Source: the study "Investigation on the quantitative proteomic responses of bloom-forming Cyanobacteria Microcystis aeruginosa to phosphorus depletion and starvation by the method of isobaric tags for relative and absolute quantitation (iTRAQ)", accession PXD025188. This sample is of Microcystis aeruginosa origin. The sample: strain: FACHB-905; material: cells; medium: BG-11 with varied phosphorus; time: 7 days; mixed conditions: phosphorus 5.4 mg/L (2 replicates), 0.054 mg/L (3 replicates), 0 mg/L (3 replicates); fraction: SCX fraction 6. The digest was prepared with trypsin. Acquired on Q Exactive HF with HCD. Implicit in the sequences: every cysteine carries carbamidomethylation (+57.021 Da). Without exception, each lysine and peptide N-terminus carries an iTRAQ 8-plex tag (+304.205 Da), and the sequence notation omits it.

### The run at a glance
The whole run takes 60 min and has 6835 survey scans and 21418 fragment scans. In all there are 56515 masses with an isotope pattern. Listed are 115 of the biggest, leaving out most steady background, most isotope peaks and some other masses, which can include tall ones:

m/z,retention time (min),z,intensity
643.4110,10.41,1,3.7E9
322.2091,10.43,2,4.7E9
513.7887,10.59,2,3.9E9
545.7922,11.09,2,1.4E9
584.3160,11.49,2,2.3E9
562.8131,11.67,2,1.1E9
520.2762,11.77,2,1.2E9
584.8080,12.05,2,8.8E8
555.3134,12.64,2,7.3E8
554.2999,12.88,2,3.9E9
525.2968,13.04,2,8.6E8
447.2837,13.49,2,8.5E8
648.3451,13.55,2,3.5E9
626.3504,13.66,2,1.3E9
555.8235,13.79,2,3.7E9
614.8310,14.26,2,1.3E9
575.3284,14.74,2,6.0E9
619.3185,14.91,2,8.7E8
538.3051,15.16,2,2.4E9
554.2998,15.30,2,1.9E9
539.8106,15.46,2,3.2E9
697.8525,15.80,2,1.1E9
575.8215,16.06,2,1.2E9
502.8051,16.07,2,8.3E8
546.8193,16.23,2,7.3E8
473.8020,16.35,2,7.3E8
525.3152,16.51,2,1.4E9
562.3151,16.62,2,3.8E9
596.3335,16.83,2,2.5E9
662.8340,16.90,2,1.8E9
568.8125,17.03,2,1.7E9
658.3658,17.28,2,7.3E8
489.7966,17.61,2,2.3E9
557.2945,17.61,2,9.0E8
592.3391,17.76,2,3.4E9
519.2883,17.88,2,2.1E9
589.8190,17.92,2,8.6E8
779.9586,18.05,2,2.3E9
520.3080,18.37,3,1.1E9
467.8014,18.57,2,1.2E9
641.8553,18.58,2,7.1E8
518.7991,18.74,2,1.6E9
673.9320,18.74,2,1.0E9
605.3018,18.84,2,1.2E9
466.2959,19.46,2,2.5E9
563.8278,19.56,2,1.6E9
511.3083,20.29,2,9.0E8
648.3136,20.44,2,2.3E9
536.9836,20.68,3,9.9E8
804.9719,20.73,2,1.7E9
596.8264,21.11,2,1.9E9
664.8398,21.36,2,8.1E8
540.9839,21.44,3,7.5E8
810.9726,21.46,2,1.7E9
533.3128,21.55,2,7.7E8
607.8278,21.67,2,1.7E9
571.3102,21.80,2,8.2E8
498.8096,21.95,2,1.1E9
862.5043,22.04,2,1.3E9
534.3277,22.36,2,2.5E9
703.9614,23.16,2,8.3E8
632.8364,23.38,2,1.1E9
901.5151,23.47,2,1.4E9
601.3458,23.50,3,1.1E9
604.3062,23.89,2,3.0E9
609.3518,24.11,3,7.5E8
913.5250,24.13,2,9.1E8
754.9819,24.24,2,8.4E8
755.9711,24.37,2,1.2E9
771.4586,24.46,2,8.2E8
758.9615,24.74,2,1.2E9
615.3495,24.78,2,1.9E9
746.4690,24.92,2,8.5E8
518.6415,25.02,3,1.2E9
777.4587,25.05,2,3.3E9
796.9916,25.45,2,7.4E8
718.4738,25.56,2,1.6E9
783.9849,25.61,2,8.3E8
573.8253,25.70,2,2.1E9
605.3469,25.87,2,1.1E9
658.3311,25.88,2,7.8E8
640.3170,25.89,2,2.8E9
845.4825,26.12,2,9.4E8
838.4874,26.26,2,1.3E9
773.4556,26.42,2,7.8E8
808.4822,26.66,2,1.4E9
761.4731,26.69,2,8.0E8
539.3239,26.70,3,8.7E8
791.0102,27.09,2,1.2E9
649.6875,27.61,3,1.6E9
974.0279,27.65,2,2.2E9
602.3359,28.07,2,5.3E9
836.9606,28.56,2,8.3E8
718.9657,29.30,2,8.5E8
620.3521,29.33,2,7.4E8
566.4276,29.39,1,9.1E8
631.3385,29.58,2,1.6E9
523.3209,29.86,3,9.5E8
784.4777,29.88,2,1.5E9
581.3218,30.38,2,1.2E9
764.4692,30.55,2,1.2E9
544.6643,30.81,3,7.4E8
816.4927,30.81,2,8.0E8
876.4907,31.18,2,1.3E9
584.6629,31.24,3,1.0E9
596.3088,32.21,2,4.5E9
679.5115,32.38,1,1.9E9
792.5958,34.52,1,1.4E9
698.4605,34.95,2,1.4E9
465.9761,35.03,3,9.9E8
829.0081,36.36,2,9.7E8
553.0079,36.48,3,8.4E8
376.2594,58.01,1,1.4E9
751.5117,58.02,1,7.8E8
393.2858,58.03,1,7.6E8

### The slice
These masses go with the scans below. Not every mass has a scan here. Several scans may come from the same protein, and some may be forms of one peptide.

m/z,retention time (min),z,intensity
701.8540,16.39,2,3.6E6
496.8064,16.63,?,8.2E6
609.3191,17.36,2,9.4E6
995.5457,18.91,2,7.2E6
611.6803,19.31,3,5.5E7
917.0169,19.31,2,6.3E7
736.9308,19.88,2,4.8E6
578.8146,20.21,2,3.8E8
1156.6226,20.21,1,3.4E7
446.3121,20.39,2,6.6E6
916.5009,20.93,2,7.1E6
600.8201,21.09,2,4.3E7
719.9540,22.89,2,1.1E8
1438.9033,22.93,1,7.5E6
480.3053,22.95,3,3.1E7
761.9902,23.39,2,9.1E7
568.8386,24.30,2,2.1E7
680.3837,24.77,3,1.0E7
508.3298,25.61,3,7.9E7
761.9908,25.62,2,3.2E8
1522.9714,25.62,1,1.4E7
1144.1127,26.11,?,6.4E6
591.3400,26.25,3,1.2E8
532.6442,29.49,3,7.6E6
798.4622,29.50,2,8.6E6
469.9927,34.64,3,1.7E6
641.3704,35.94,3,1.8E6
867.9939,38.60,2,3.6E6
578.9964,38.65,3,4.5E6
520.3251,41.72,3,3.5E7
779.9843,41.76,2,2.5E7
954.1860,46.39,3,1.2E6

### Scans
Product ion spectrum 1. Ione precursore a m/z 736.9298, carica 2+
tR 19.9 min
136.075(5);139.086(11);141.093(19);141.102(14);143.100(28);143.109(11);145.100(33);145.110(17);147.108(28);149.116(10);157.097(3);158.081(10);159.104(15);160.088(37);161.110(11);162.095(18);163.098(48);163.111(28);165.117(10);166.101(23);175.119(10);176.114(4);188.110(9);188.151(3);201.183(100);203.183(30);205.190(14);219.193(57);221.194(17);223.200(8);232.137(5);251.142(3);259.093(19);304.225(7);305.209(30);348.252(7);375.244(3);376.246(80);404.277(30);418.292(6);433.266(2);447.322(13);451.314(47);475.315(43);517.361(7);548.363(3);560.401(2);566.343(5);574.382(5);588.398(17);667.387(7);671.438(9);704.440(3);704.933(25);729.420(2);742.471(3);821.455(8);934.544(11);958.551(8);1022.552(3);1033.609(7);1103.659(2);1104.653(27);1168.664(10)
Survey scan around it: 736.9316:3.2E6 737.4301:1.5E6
Ranking:
#1 AVLM(ox)ATDK (confidence 0.99)
From: Transketolase, central region (MAE_41400, B0JR93)
Peak assignments: y1 451.31, y2 566.34, y3 667.39, b1 376.25, b2 475.32, b3 588.40, b7 1022.55, y6-64 934.54, y7-64 1033.61, b4-64 671.44, b5-64 742.47, a1 348.25, a2 447.32, a3 560.40, precursor-64^2 704.93, whole tag 305.21

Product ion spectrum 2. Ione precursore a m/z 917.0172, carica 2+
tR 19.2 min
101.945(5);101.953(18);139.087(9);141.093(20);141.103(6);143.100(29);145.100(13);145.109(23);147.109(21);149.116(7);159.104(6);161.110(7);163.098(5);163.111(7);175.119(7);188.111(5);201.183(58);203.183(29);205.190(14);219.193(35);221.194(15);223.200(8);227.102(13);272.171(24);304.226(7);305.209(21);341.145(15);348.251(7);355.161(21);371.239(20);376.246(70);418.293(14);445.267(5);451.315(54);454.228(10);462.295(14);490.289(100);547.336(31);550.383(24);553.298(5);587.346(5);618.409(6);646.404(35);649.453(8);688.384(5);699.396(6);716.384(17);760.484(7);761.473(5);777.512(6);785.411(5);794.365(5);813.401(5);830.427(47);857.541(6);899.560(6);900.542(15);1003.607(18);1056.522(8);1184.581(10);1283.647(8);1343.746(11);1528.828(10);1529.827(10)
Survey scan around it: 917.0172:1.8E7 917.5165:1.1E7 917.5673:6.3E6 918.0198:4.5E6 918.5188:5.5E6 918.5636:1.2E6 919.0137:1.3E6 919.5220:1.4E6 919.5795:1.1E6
Ranking:
#1 ANPENPEQVVK (confidence 0.99)
From: T6SS Phospholipase effector Tle1-like catalytic domain-containing protein (MAE_60080, B0JJX6)
Peak assignments: y1 451.32, y2 550.38, y3 649.45, y4 777.51, y6 1003.61, y9 1343.75, b1 376.25, b2 490.29, b3 587.35, b4 716.38, b5 830.43, b7 1056.52, b8 1184.58, b9 1283.65, y4-17 760.48, y5-17^2 445.27, b5-17 813.40, a1 348.25, a2 462.30, internal NPE 341.15, internal PEQ 355.16, internal PEQV 454.23, internal PEQVV 553.30, whole tag 305.21

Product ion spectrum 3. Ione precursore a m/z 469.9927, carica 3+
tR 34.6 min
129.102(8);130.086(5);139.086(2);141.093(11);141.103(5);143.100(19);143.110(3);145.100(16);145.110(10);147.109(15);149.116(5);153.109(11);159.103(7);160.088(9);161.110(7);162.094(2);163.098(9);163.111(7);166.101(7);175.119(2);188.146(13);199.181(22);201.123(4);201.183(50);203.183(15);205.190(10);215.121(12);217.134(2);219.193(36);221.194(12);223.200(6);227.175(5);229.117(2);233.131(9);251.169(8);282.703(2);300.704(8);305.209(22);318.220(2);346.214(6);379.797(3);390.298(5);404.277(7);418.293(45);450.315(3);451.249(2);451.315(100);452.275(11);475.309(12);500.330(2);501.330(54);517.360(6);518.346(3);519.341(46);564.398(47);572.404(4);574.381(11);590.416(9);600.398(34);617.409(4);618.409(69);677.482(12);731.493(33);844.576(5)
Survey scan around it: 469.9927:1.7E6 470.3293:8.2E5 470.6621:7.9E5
Ranking:
#1 LTVIIIK (confidence 0.90)
From: Transketolase, central region (MAE_41400, B0JR93)
Peak assignments: y1 451.32, y2 564.40, y2^2 282.70, y3 677.48, b1 418.29, b2 519.34, b3 618.41, b4 731.49, b5 844.58, b2-18 501.33, b3-18 600.40, a1 390.30, a3 590.42, internal II-28 199.18, internal TV 201.12, internal II 227.18, whole tag 305.21

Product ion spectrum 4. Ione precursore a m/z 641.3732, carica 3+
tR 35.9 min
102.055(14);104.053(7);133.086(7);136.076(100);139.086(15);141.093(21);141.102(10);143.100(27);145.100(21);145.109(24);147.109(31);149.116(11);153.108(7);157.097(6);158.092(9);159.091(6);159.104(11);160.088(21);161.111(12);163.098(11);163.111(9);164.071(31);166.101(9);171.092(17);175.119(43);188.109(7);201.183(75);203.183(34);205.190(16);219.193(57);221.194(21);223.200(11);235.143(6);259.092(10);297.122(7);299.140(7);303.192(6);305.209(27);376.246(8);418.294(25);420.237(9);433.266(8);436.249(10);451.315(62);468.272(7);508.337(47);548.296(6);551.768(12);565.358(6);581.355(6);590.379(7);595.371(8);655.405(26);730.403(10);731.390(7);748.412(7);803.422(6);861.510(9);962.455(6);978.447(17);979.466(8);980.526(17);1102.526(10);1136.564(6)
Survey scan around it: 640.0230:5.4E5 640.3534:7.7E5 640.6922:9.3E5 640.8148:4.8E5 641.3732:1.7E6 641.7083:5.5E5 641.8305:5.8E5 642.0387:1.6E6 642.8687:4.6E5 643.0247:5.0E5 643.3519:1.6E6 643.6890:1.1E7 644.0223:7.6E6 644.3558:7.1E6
Ranking: unknown

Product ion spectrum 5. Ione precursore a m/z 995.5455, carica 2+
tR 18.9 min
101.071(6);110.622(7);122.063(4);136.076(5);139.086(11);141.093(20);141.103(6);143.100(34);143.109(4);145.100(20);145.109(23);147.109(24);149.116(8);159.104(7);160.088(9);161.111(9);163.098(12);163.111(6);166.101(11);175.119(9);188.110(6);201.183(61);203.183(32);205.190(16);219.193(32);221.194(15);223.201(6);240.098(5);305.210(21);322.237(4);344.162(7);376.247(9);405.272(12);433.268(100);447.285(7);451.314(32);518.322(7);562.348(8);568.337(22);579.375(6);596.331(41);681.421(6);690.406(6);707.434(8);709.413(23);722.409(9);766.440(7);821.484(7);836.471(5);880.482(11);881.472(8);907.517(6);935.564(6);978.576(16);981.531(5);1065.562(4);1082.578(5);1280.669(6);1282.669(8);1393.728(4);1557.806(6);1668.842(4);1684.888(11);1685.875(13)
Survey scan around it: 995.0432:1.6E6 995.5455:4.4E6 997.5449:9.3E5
Ranking: none found

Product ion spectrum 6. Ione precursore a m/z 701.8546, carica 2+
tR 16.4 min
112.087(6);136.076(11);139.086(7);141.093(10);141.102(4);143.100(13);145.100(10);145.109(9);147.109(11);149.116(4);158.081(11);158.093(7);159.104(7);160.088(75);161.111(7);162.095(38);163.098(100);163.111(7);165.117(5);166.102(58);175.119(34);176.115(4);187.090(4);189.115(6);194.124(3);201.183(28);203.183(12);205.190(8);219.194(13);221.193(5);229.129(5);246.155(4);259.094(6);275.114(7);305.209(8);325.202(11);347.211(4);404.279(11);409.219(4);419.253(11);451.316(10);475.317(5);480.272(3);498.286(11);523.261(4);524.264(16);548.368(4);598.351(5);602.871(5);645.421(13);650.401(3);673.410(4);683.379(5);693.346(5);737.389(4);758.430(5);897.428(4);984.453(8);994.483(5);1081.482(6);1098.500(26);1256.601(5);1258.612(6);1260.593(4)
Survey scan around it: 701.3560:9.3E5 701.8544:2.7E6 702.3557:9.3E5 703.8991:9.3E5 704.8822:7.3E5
Ranking:
#1 NSCTLNYAR (confidence 0.90)
From: Peptidase M61 (MAE_39100, B0JQ08)
Peak assignments: y1 175.12, y2 246.16, y3 409.22, y4 523.26, y6 737.39, y7 897.43, y8 984.45, b1 419.25, b6 994.48, y1-17 158.09, y2-17 229.13, precursor-17^2 693.35, R-17 immonium 112.09, Y immonium 136.08, whole tag 305.21

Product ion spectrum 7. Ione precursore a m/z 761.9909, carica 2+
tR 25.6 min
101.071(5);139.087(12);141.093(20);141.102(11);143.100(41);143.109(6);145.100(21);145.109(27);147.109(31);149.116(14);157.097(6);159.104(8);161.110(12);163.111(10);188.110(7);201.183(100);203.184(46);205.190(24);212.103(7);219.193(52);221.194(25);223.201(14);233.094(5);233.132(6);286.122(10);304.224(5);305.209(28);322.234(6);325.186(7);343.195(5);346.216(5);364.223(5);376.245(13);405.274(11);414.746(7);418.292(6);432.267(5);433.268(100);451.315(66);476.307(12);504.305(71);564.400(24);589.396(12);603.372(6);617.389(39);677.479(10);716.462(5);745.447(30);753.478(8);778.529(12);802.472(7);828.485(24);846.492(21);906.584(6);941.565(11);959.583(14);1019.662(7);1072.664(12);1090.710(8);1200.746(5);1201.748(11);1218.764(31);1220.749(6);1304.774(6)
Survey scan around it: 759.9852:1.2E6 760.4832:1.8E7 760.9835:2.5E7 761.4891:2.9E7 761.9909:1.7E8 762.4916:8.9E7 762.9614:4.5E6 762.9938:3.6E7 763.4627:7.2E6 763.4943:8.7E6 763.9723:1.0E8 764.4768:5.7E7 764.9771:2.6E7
Ranking:
#1 QAIQTILK (confidence 0.99)
From: phosphoglucomutase (alpha-D-glucose-1,6-bisphosphate-dependent) (MAE_52320, B0JY16)
Peak assignments: y1 451.32, y2 564.40, y3 677.48, y4 778.53, y5 906.58, y6 1019.66, y7 1090.71, b1 433.27, b2 504.31, b3 617.39, b4 745.45, b5 846.49, b6 959.58, b7 1072.66, b5-18 828.49, b6-18 941.57, a1 405.27, a2 476.31, a3 589.40, precursor-17^2 753.48, internal IQT-18 325.19, internal IQT 343.20, Q immonium 101.07, whole tag 305.21

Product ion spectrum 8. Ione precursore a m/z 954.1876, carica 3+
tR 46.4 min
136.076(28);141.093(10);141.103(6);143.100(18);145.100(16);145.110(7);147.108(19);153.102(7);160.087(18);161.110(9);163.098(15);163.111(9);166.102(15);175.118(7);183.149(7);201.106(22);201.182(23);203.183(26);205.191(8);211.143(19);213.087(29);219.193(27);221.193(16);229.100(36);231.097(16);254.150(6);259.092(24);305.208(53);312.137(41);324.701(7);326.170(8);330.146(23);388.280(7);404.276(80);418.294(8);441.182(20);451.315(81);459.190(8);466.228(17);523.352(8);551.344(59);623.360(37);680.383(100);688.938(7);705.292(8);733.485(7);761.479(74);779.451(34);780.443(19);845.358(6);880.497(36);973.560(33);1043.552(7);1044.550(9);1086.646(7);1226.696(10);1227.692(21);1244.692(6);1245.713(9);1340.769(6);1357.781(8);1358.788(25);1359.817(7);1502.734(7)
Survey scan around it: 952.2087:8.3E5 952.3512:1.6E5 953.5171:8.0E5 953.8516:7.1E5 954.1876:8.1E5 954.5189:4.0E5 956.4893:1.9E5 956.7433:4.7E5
Ranking:
#1 VFPLPDLGTLPMTEYTVGGDK as its M+2 isotope (confidence 0.99)
From: Transketolase, central region (MAE_41400, B0JR93)
Peak assignments: y1 451.32, y3 623.36, y4 680.38, y5 779.45, y6 880.50, y7 1043.55, b1 404.28, b2 551.34, b4 761.48, b6 973.56, b7 1086.65, b9 1244.69, b10 1357.78, b9-18 1226.70, a2 523.35, a4 733.49, internal PL-28 183.15, internal PM-28 201.11, internal PL 211.14, internal PD 213.09, internal PM 229.10, internal TE 231.10, internal PMT-18 312.14, internal LPD 326.17, internal PMT 330.15, internal PMTE 459.19, Y immonium 136.08, whole tag 305.21, y7 M+1 1044.55, b9-18 M+1 1227.69, b10 M+1 1358.79

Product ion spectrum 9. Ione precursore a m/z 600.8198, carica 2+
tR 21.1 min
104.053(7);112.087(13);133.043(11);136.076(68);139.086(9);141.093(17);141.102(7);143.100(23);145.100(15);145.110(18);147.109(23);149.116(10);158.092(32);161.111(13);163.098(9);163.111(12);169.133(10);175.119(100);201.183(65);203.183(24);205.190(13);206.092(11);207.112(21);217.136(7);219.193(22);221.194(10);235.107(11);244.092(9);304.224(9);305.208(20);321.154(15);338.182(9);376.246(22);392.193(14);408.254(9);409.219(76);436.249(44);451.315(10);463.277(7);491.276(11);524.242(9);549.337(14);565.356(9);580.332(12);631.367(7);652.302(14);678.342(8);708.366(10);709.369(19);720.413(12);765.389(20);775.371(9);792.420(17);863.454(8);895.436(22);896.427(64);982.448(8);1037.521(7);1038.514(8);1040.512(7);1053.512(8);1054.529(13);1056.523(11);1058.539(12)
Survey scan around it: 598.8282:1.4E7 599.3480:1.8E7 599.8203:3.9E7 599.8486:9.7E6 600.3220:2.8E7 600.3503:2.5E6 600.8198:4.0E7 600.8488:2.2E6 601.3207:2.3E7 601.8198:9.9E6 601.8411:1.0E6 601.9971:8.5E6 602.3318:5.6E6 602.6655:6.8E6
Ranking:
#1 MIQDAYR (confidence 0.99)
From: T6SS Phospholipase effector Tle1-like catalytic domain-containing protein (MAE_60080, B0JJX6)
Peak assignments: y1 175.12, y2 338.18, y3 409.22, y4 524.24, y5 652.30, y6 765.39, b1 436.25, b2 549.34, b4 792.42, b5 863.45, y1-17 158.09, y2-17 321.15, y3-17 392.19, a1 408.25, M immonium 104.05, R-17 immonium 112.09, Y immonium 136.08

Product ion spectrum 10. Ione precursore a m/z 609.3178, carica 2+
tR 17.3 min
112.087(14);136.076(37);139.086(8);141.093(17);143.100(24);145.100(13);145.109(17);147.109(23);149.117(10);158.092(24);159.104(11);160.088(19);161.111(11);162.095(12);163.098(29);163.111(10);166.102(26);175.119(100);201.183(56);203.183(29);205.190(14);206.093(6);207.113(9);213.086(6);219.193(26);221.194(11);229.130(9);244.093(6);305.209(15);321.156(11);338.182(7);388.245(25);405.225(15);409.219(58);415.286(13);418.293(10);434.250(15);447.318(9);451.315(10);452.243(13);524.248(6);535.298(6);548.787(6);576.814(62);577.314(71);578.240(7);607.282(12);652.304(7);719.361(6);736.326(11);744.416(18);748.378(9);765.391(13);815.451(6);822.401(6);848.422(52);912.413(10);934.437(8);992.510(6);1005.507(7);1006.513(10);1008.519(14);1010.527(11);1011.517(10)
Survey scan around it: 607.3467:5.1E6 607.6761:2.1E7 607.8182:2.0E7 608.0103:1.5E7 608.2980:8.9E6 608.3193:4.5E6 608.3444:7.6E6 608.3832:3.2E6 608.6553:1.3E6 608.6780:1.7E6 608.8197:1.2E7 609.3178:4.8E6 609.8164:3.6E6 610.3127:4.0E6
Ranking:
#1 M(ox)IQDAYR as its M+1 isotope (confidence 0.99)
From: T6SS Phospholipase effector Tle1-like catalytic domain-containing protein (MAE_60080, B0JJX6)
Peak assignments: y1 175.12, y2 338.18, y3 409.22, y4 524.25, y5 652.30, y6 765.39, b1 452.24, y1-17 158.09, y2-17 321.16, b4-64 744.42, b5-64 815.45, R-17 immonium 112.09, Y immonium 136.08

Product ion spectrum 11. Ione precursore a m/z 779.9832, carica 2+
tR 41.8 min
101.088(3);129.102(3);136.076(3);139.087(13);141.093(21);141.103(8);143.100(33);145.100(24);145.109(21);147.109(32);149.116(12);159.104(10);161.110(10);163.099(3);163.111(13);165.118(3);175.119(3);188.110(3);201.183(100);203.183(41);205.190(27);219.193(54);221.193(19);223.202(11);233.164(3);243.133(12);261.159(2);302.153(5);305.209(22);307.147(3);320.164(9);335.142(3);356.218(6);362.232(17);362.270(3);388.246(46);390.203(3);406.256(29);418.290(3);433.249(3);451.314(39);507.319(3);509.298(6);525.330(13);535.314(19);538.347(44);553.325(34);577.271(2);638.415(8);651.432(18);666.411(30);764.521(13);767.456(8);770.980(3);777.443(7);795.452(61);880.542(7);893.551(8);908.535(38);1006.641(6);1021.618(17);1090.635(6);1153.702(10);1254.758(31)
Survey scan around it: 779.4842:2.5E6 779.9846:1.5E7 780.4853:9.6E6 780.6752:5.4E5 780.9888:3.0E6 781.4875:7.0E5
Ranking:
#1 TFLELLSK (confidence 0.99)
From: Peptidase M61 (MAE_39100, B0JQ08)
Peak assignments: y1 451.31, y2 538.35, y3 651.43, y4 764.52, y5 893.55, y6 1006.64, y7 1153.70, b1 406.26, b2 553.33, b3 666.41, b4 795.45, b5 908.54, b6 1021.62, b2-18 535.31, b4-18 777.44, b7-18 1090.64, a2 525.33, a3 638.42, a4 767.46, a5 880.54, precursor-18^2 770.98, internal LEL 356.22, internal FLE 390.20, whole tag 305.21

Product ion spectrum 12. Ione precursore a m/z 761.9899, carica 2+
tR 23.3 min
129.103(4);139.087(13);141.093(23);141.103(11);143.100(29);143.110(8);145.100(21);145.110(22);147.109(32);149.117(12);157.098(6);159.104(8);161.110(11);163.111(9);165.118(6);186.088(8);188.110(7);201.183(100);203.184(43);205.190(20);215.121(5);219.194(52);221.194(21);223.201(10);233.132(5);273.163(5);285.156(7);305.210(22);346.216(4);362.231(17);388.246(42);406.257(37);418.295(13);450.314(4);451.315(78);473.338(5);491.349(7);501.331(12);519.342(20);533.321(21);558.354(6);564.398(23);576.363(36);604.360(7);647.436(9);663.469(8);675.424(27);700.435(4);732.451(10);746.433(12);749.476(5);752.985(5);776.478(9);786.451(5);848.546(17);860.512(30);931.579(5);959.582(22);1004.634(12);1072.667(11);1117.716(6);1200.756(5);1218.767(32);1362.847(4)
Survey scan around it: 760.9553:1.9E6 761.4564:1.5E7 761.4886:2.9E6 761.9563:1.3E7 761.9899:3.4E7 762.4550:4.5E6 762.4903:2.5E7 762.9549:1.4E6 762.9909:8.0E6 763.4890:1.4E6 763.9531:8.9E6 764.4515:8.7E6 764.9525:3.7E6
Ranking:
#1 TIGVGQVIK (confidence 0.99)
From: Peptidyl-prolyl cis-trans isomerase (ytfC, B0JGJ4)
Peak assignments: y1 451.32, y2 564.40, y3 663.47, y5 848.55, y7 1004.63, y8 1117.72, b1 406.26, b2 519.34, b3 576.36, b4 675.42, b5 732.45, b6 860.51, b7 959.58, b8 1072.67, b2-18 501.33, b3-18 558.35, a2 491.35, a4 647.44, a7 931.58, precursor-18^2 752.99, internal VGQ 285.16, whole tag 305.21

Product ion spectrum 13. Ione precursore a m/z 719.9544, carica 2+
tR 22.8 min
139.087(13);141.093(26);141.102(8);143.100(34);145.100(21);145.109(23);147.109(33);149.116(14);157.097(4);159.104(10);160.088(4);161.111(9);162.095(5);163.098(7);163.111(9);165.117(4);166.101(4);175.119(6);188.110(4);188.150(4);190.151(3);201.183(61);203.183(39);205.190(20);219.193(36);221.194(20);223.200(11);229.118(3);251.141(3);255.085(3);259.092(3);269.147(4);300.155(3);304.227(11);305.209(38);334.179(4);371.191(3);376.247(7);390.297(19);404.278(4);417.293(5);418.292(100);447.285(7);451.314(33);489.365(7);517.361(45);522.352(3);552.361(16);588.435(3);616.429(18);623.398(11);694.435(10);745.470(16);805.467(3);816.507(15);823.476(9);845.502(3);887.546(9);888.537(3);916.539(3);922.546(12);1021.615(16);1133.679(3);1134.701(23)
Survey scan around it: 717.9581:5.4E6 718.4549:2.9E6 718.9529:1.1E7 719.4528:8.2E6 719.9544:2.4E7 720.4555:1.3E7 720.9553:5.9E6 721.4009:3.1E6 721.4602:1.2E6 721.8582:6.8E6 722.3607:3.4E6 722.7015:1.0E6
Ranking:
#1 IVVEAATK (confidence 0.99)
From: Malate dehydrogenase (mdh, B0JRM6)
Peak assignments: y1 451.31, y2 552.36, y3 623.40, y4 694.44, y5 823.48, y6 922.55, y7 1021.62, b1 418.29, b2 517.36, b3 616.43, b4 745.47, b5 816.51, b6 887.55, y5-18 805.47, a1 390.30, a2 489.37, a3 588.44, internal VEA 300.16, internal VEAA 371.19, whole tag 305.21

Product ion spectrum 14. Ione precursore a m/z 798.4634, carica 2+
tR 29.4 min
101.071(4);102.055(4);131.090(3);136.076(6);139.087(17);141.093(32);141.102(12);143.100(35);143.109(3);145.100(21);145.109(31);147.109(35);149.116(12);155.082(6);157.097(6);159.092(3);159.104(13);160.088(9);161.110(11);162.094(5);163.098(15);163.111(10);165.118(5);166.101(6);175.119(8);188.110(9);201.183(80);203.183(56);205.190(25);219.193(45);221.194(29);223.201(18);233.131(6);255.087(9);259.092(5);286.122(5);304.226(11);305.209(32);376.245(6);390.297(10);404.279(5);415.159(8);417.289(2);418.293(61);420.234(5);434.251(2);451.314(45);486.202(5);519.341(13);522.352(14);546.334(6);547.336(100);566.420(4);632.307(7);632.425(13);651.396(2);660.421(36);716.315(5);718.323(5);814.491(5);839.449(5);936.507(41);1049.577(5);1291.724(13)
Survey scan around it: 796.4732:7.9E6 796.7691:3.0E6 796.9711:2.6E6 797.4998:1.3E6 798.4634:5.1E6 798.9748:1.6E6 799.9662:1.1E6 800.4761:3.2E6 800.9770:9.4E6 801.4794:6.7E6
Ranking:
#1 LEIPGMEAK (confidence 0.99)
From: 16.6 kDa small heat shock protein (hspA, B0JUE5)
Peak assignments: y1 451.31, y2 522.35, y3 651.40, y5 839.45, y5^2 420.23, y6 936.51, y7 1049.58, b1 418.29, b2 547.34, b3 660.42, b5 814.49, a1 390.30, a2 519.34, a3 632.43, internal PGM 286.12, internal PGME 415.16, internal PGMEA 486.20, E immonium 102.06, whole tag 305.21

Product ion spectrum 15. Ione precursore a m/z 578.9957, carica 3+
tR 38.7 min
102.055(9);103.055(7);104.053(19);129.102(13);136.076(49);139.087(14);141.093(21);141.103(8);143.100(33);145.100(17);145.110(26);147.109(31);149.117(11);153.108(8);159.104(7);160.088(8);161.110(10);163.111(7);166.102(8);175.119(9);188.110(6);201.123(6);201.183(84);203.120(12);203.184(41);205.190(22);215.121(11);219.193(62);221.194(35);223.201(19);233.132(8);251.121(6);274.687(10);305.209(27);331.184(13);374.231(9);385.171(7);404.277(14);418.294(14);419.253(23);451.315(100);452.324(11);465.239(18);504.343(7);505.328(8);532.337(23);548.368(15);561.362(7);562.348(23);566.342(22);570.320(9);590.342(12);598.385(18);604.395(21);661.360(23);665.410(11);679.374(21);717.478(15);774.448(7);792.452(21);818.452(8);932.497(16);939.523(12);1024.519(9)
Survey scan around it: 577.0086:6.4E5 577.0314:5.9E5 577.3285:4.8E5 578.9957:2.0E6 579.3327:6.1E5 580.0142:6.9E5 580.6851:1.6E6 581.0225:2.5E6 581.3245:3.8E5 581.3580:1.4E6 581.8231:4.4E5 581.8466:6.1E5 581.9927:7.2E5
Ranking:
#1 CLTLFMVDK (confidence 0.95)
From: Isovaleryl-CoA dehydrogenase (MAE_22970, B0JGB4)
Peak assignments: y1 451.32, y2 566.34, y3 665.41, b1 465.24, b3 679.37, b4 792.45, b5 939.52, y7-18^2 570.32, b3-18 661.36, b4-18 774.45, M immonium 104.05, whole tag 305.21

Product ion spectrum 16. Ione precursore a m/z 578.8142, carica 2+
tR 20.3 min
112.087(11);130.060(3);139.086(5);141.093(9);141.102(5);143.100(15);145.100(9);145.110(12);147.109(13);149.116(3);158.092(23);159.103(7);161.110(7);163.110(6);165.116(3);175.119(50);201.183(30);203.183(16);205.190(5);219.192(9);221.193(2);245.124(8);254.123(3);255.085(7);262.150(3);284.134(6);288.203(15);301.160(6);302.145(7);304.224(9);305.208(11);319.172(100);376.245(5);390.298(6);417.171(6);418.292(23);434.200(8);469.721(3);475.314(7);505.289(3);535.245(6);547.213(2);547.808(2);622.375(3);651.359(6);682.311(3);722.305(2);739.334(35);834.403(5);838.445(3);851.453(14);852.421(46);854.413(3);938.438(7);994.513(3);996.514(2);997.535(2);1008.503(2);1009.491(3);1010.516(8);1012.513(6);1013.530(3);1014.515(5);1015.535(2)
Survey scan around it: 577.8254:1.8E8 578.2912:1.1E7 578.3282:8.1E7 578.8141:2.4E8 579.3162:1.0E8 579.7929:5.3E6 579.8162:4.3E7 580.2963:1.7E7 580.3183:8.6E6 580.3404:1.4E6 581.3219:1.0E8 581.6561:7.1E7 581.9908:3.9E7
Ranking:
#1 IGFTDGSR (confidence 0.99)
From: phosphoglucomutase (alpha-D-glucose-1,6-bisphosphate-dependent) (MAE_52320, B0JY16)
Peak assignments: y1 175.12, y2 262.15, y3 319.17, y4 434.20, y5 535.25, y6 682.31, y7 739.33, b1 418.29, b2 475.31, b3 622.38, b5 838.45, y1-17 158.09, y2-17 245.12, y3-18 301.16, y3-17 302.15, y4-17 417.17, y7-17 722.31, a1 390.30, R-17 immonium 112.09

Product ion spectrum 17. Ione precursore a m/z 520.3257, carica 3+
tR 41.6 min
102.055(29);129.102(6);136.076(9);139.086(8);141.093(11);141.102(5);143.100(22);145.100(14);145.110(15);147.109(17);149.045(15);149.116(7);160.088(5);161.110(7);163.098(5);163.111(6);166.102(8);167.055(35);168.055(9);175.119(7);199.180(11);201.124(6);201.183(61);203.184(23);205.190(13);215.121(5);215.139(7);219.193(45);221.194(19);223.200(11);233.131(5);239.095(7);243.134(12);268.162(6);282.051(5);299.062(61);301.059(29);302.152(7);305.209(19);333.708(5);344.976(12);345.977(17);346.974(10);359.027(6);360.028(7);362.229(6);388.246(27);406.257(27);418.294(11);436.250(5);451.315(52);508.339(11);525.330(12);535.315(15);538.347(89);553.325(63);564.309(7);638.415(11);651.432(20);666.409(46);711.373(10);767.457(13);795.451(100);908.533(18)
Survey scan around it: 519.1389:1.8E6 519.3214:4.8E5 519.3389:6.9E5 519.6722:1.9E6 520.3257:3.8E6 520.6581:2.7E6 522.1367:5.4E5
Same neutral mass as scan 11, in a different charge state and at about the same time. Shared peaks include that scan's b1, b2, b3, b4, b5, y1, y2 and y3.
Ranking:
#1 TFLELLSK (confidence 0.99)
From: Peptidase M61 (MAE_39100, B0JQ08)
Peak assignments: y1 451.32, y2 538.35, y3 651.43, b1 406.26, b2 553.33, b3 666.41, b4 795.45, b5 908.53, b2-18 535.32, a2 525.33, a3 638.42, a4 767.46, E immonium 102.06, whole tag 305.21

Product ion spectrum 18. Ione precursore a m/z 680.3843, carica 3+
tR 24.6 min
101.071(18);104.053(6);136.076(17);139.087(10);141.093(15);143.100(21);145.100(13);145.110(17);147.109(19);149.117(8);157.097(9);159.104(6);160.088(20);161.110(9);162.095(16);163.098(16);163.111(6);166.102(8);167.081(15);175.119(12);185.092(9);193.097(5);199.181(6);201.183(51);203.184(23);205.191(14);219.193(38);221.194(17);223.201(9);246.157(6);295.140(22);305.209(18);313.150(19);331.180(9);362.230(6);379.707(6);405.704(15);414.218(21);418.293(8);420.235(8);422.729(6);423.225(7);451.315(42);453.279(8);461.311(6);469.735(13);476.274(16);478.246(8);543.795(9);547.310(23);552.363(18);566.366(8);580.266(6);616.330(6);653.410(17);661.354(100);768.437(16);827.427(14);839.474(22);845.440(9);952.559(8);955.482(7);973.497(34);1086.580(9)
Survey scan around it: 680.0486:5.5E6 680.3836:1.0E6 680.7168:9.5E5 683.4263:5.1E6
Ranking:
#1 GNANPSQIIADTTK as its M+1 isotope (confidence 0.99)
From: Peptidase M61 (MAE_39100, B0JQ08)
Peak assignments: y1 451.32, y2 552.36, y3 653.41, y4 768.44, y5 839.47, y5^2 420.24, y6 952.56, b1 362.23, b2 476.27, b3 547.31, b4 661.35, b6 845.44, b7 973.50, b8 1086.58, b6-18 827.43, b7-18 955.48, internal PSQ-18 295.14, internal PSQ 313.15, Q immonium 101.07, whole tag 305.21

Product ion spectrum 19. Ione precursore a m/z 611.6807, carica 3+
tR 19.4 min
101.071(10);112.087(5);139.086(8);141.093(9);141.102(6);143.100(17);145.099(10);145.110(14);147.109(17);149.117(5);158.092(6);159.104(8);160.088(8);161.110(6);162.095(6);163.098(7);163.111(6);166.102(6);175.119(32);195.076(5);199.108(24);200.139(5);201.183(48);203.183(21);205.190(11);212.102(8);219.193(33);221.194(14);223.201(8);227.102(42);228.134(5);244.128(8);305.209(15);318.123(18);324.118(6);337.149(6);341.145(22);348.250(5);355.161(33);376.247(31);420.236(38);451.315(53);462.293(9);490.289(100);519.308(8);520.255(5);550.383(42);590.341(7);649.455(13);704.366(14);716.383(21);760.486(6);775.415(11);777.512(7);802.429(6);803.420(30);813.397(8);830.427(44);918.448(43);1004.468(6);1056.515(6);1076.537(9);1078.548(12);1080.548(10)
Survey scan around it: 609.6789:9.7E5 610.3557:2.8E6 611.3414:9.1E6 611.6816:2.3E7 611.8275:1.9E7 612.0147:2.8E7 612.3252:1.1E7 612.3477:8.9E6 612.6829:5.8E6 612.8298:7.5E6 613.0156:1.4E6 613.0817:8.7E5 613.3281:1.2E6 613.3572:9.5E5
The same neutral mass as scan 2, in a different charge state and at about the same time. The peaks in common include scan 2's b2, b4, b5, b7, y1, y2, y3 and y4.
Ranking:
#1 ANPENPEQVVK (confidence 0.99)
From: T6SS Phospholipase effector Tle1-like catalytic domain-containing protein (MAE_60080, B0JJX6)
Peak assignments: y1 451.32, y2 550.38, y3 649.46, y4 777.51, b1 376.25, b2 490.29, b4 716.38, b5 830.43, b7 1056.52, y4-17 760.49, b5-17 813.40, a1 348.25, a2 462.29, a5 802.43, internal PEQ-18 337.15, internal NPE 341.15, internal PEQ 355.16, Q immonium 101.07, whole tag 305.21

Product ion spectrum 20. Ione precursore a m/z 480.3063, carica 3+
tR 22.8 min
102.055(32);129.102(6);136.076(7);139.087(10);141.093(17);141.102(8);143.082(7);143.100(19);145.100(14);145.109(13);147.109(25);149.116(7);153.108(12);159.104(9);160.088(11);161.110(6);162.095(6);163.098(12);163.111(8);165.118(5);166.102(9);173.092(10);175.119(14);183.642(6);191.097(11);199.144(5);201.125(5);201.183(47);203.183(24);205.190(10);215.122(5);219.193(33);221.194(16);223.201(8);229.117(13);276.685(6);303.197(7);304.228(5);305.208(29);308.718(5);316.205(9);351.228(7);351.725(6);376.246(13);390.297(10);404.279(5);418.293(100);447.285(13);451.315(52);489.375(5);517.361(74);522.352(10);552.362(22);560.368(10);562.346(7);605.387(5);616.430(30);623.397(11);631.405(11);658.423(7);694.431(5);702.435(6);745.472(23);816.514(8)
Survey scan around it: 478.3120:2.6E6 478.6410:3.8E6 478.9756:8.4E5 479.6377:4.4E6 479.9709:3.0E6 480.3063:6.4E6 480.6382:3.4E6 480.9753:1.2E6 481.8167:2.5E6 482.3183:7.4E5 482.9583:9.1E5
Same neutral mass as scan 13, at another charge and at about the same time. The peaks in common include that scan's b2, b3, b4, b5, y1, y2, y3 and y4.
Ranking:
#1 IVVEAATK (confidence 0.99)
From: Malate dehydrogenase (mdh, B0JRM6)
Peak assignments: y1 451.32, y2 552.36, y2^2 276.69, y3 623.40, y4 694.43, b1 418.29, b2 517.36, b3 616.43, b4 745.47, b5 816.51, y3-18 605.39, y3-18^2 303.20, a1 390.30, E immonium 102.06, whole tag 305.21

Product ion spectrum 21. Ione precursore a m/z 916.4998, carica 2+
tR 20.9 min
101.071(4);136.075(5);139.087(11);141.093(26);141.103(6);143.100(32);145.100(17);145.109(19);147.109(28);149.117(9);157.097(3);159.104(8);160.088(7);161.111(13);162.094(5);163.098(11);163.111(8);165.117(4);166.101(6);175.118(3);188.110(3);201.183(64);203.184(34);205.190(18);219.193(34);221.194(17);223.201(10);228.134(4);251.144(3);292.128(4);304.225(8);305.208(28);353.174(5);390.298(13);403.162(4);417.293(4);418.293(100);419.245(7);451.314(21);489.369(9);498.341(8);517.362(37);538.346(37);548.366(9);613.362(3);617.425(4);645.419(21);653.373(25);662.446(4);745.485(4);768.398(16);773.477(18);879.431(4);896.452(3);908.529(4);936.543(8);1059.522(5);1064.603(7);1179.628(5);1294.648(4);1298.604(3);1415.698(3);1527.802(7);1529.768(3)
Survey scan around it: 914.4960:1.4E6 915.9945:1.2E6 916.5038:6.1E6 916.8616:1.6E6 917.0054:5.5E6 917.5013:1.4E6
Ranking:
#1 LVQQYQN(deam)DSK (confidence 0.99)
From: Molecular chaperone DnaJ (MAE_63110, B0JLD4)
Peak assignments: y1 451.31, y2 538.35, y3 653.37, y4 768.40, y5 896.45, y6 1059.52, b1 418.29, b2 517.36, b3 645.42, b4 773.48, b5 936.54, b6 1064.60, b7 1179.63, b8 1294.65, y5-17 879.43, y8-17 1298.60, a1 390.30, a2 489.37, a3 617.43, a4 745.49, internal VQ 228.13, internal QY 292.13, Q immonium 101.07, Y immonium 136.08, whole tag 305.21

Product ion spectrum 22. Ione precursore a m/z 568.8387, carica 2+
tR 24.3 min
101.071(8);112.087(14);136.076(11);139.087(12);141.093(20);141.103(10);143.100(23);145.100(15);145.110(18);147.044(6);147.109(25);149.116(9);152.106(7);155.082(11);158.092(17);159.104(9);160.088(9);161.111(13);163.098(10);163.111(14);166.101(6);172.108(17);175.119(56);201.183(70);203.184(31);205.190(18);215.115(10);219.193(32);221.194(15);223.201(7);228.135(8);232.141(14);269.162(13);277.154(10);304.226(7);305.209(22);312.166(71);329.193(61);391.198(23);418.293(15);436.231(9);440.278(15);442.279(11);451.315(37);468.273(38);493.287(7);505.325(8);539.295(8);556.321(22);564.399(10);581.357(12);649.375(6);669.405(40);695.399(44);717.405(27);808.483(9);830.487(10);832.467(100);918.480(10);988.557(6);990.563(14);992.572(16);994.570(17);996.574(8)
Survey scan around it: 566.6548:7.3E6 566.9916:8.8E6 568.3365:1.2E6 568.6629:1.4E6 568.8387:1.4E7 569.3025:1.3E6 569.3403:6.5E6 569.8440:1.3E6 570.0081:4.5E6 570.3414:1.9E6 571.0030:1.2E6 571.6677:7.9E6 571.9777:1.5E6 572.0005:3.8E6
Ranking:
#1 YLNIPGR (confidence 0.99)
From: Peptidase M61 (MAE_39100, B0JQ08)
Peak assignments: y1 175.12, y2 232.14, y3 329.19, y4 442.28, y5 556.32, y6 669.41, b1 468.27, b2 581.36, b3 695.40, b4 808.48, y1-17 158.09, y2-17 215.12, y3-17 312.17, y5-17 539.30, a1 440.28, R-17 immonium 112.09, Y immonium 136.08

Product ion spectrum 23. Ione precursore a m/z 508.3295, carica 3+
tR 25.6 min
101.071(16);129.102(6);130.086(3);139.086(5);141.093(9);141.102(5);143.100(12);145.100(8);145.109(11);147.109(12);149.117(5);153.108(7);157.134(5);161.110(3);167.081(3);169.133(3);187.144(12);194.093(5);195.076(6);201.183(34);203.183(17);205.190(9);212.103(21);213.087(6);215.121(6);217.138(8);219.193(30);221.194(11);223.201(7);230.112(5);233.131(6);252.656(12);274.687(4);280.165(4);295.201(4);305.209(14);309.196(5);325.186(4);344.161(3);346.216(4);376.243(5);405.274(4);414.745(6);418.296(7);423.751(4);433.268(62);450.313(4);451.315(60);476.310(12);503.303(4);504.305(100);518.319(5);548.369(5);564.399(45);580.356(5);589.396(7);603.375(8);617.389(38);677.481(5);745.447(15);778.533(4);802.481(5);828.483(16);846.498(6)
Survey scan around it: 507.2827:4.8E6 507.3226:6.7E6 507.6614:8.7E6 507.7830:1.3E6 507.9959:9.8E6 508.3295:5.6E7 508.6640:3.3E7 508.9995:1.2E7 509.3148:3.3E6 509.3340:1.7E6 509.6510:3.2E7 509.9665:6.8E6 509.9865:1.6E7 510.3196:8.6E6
Same neutral mass as scan 7, in a different charge state and at about the same time. Recurring here: that scan's b2, b3, b4, b5, y1, y2, y3 and y4.
Ranking:
#1 QAIQTILK (confidence 0.99)
From: phosphoglucomutase (alpha-D-glucose-1,6-bisphosphate-dependent) (MAE_52320, B0JY16)
Peak assignments: y1 451.32, y2 564.40, y3 677.48, y4 778.53, b1 433.27, b2 504.31, b3 617.39, b4 745.45, b5 846.50, b5-18 828.48, a1 405.27, a2 476.31, a3 589.40, internal QT-18 212.10, internal QT 230.11, Q immonium 101.07, whole tag 305.21

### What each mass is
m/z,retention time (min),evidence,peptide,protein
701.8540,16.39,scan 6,NSCTLNYAR,Peptidase M61 (B0JQ08)
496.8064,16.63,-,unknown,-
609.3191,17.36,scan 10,M(ox)IQDAYR as its M+1 isotope,T6SS Phospholipase effector Tle1-like catalytic domain-containing protein (B0JJX6)
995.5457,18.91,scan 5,unknown,-
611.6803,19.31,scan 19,ANPENPEQVVK,T6SS Phospholipase effector Tle1-like catalytic domain-containing protein (B0JJX6)
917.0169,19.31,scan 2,ANPENPEQVVK,T6SS Phospholipase effector Tle1-like catalytic domain-containing protein (B0JJX6)
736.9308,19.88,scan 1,AVLM(ox)ATDK,"Transketolase, central region (B0JR93)"
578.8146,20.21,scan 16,IGFTDGSR,"phosphoglucomutase (alpha-D-glucose-1,6-bisphosphate-dependent) (B0JY16)"
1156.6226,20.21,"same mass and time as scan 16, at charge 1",IGFTDGSR,"phosphoglucomutase (alpha-D-glucose-1,6-bisphosphate-dependent) (B0JY16)"
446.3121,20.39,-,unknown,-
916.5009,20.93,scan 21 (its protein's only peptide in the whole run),LVQQYQN(deam)DSK,Molecular chaperone DnaJ (B0JLD4) (rests on one peptide)
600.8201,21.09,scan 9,MIQDAYR,T6SS Phospholipase effector Tle1-like catalytic domain-containing protein (B0JJX6)
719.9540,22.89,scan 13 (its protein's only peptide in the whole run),IVVEAATK,mdh (rests on one peptide)
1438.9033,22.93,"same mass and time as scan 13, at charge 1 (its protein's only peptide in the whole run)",IVVEAATK,mdh (rests on one peptide)
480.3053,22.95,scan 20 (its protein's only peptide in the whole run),IVVEAATK,mdh (rests on one peptide)
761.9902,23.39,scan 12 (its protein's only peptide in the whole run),TIGVGQVIK,ytfC (rests on one peptide)
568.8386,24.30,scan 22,YLNIPGR,Peptidase M61 (B0JQ08)
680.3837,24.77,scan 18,GNANPSQIIADTTK as its M+1 isotope,Peptidase M61 (B0JQ08)
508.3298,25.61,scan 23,QAIQTILK,"phosphoglucomutase (alpha-D-glucose-1,6-bisphosphate-dependent) (B0JY16)"
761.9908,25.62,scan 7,QAIQTILK,"phosphoglucomutase (alpha-D-glucose-1,6-bisphosphate-dependent) (B0JY16)"
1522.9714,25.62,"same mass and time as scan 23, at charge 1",QAIQTILK,"phosphoglucomutase (alpha-D-glucose-1,6-bisphosphate-dependent) (B0JY16)"
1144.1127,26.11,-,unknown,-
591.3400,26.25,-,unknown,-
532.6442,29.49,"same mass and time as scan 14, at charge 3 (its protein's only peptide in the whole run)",LEIPGMEAK,hspA (rests on one peptide)
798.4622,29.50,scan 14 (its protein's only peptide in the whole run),LEIPGMEAK,hspA (rests on one peptide)
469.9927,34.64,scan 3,LTVIIIK,"Transketolase, central region (B0JR93)"
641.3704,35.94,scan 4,unknown,-
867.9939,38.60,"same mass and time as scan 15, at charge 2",CLTLFMVDK,Isovaleryl-CoA dehydrogenase (B0JGB4)
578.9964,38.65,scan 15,CLTLFMVDK,Isovaleryl-CoA dehydrogenase (B0JGB4)
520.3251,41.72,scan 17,TFLELLSK,Peptidase M61 (B0JQ08)
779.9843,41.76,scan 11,TFLELLSK,Peptidase M61 (B0JQ08)
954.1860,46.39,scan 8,VFPLPDLGTLPMTEYTVGGDK as its M+2 isotope,"Transketolase, central region (B0JR93)"

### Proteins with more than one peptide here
- Scans 1, 3 and 8: 3 peptides of Transketolase, central region (MAE_41400, B0JR93). These scans cover residues 277-284, 294-300 and 366-386 of its 732 residues.
- Scans 2, 9, 10 and 19: 2 peptides of T6SS Phospholipase effector Tle1-like catalytic domain-containing protein (MAE_60080, B0JJX6). These scans cover residues 364-370 and 525-535 of its 654 residues.
- Scans 6, 11, 17, 18 and 22: 4 peptides of Peptidase M61 (MAE_39100, B0JQ08). These scans cover residues 179-192, 227-235, 308-315 and 320-326 of its 562 residues.
- Scans 7, 16 and 23: 2 peptides of phosphoglucomutase (alpha-D-glucose-1,6-bisphosphate-dependent) (MAE_52320, B0JY16). These scans cover residues 65-72 and 474-481 of its 544 residues.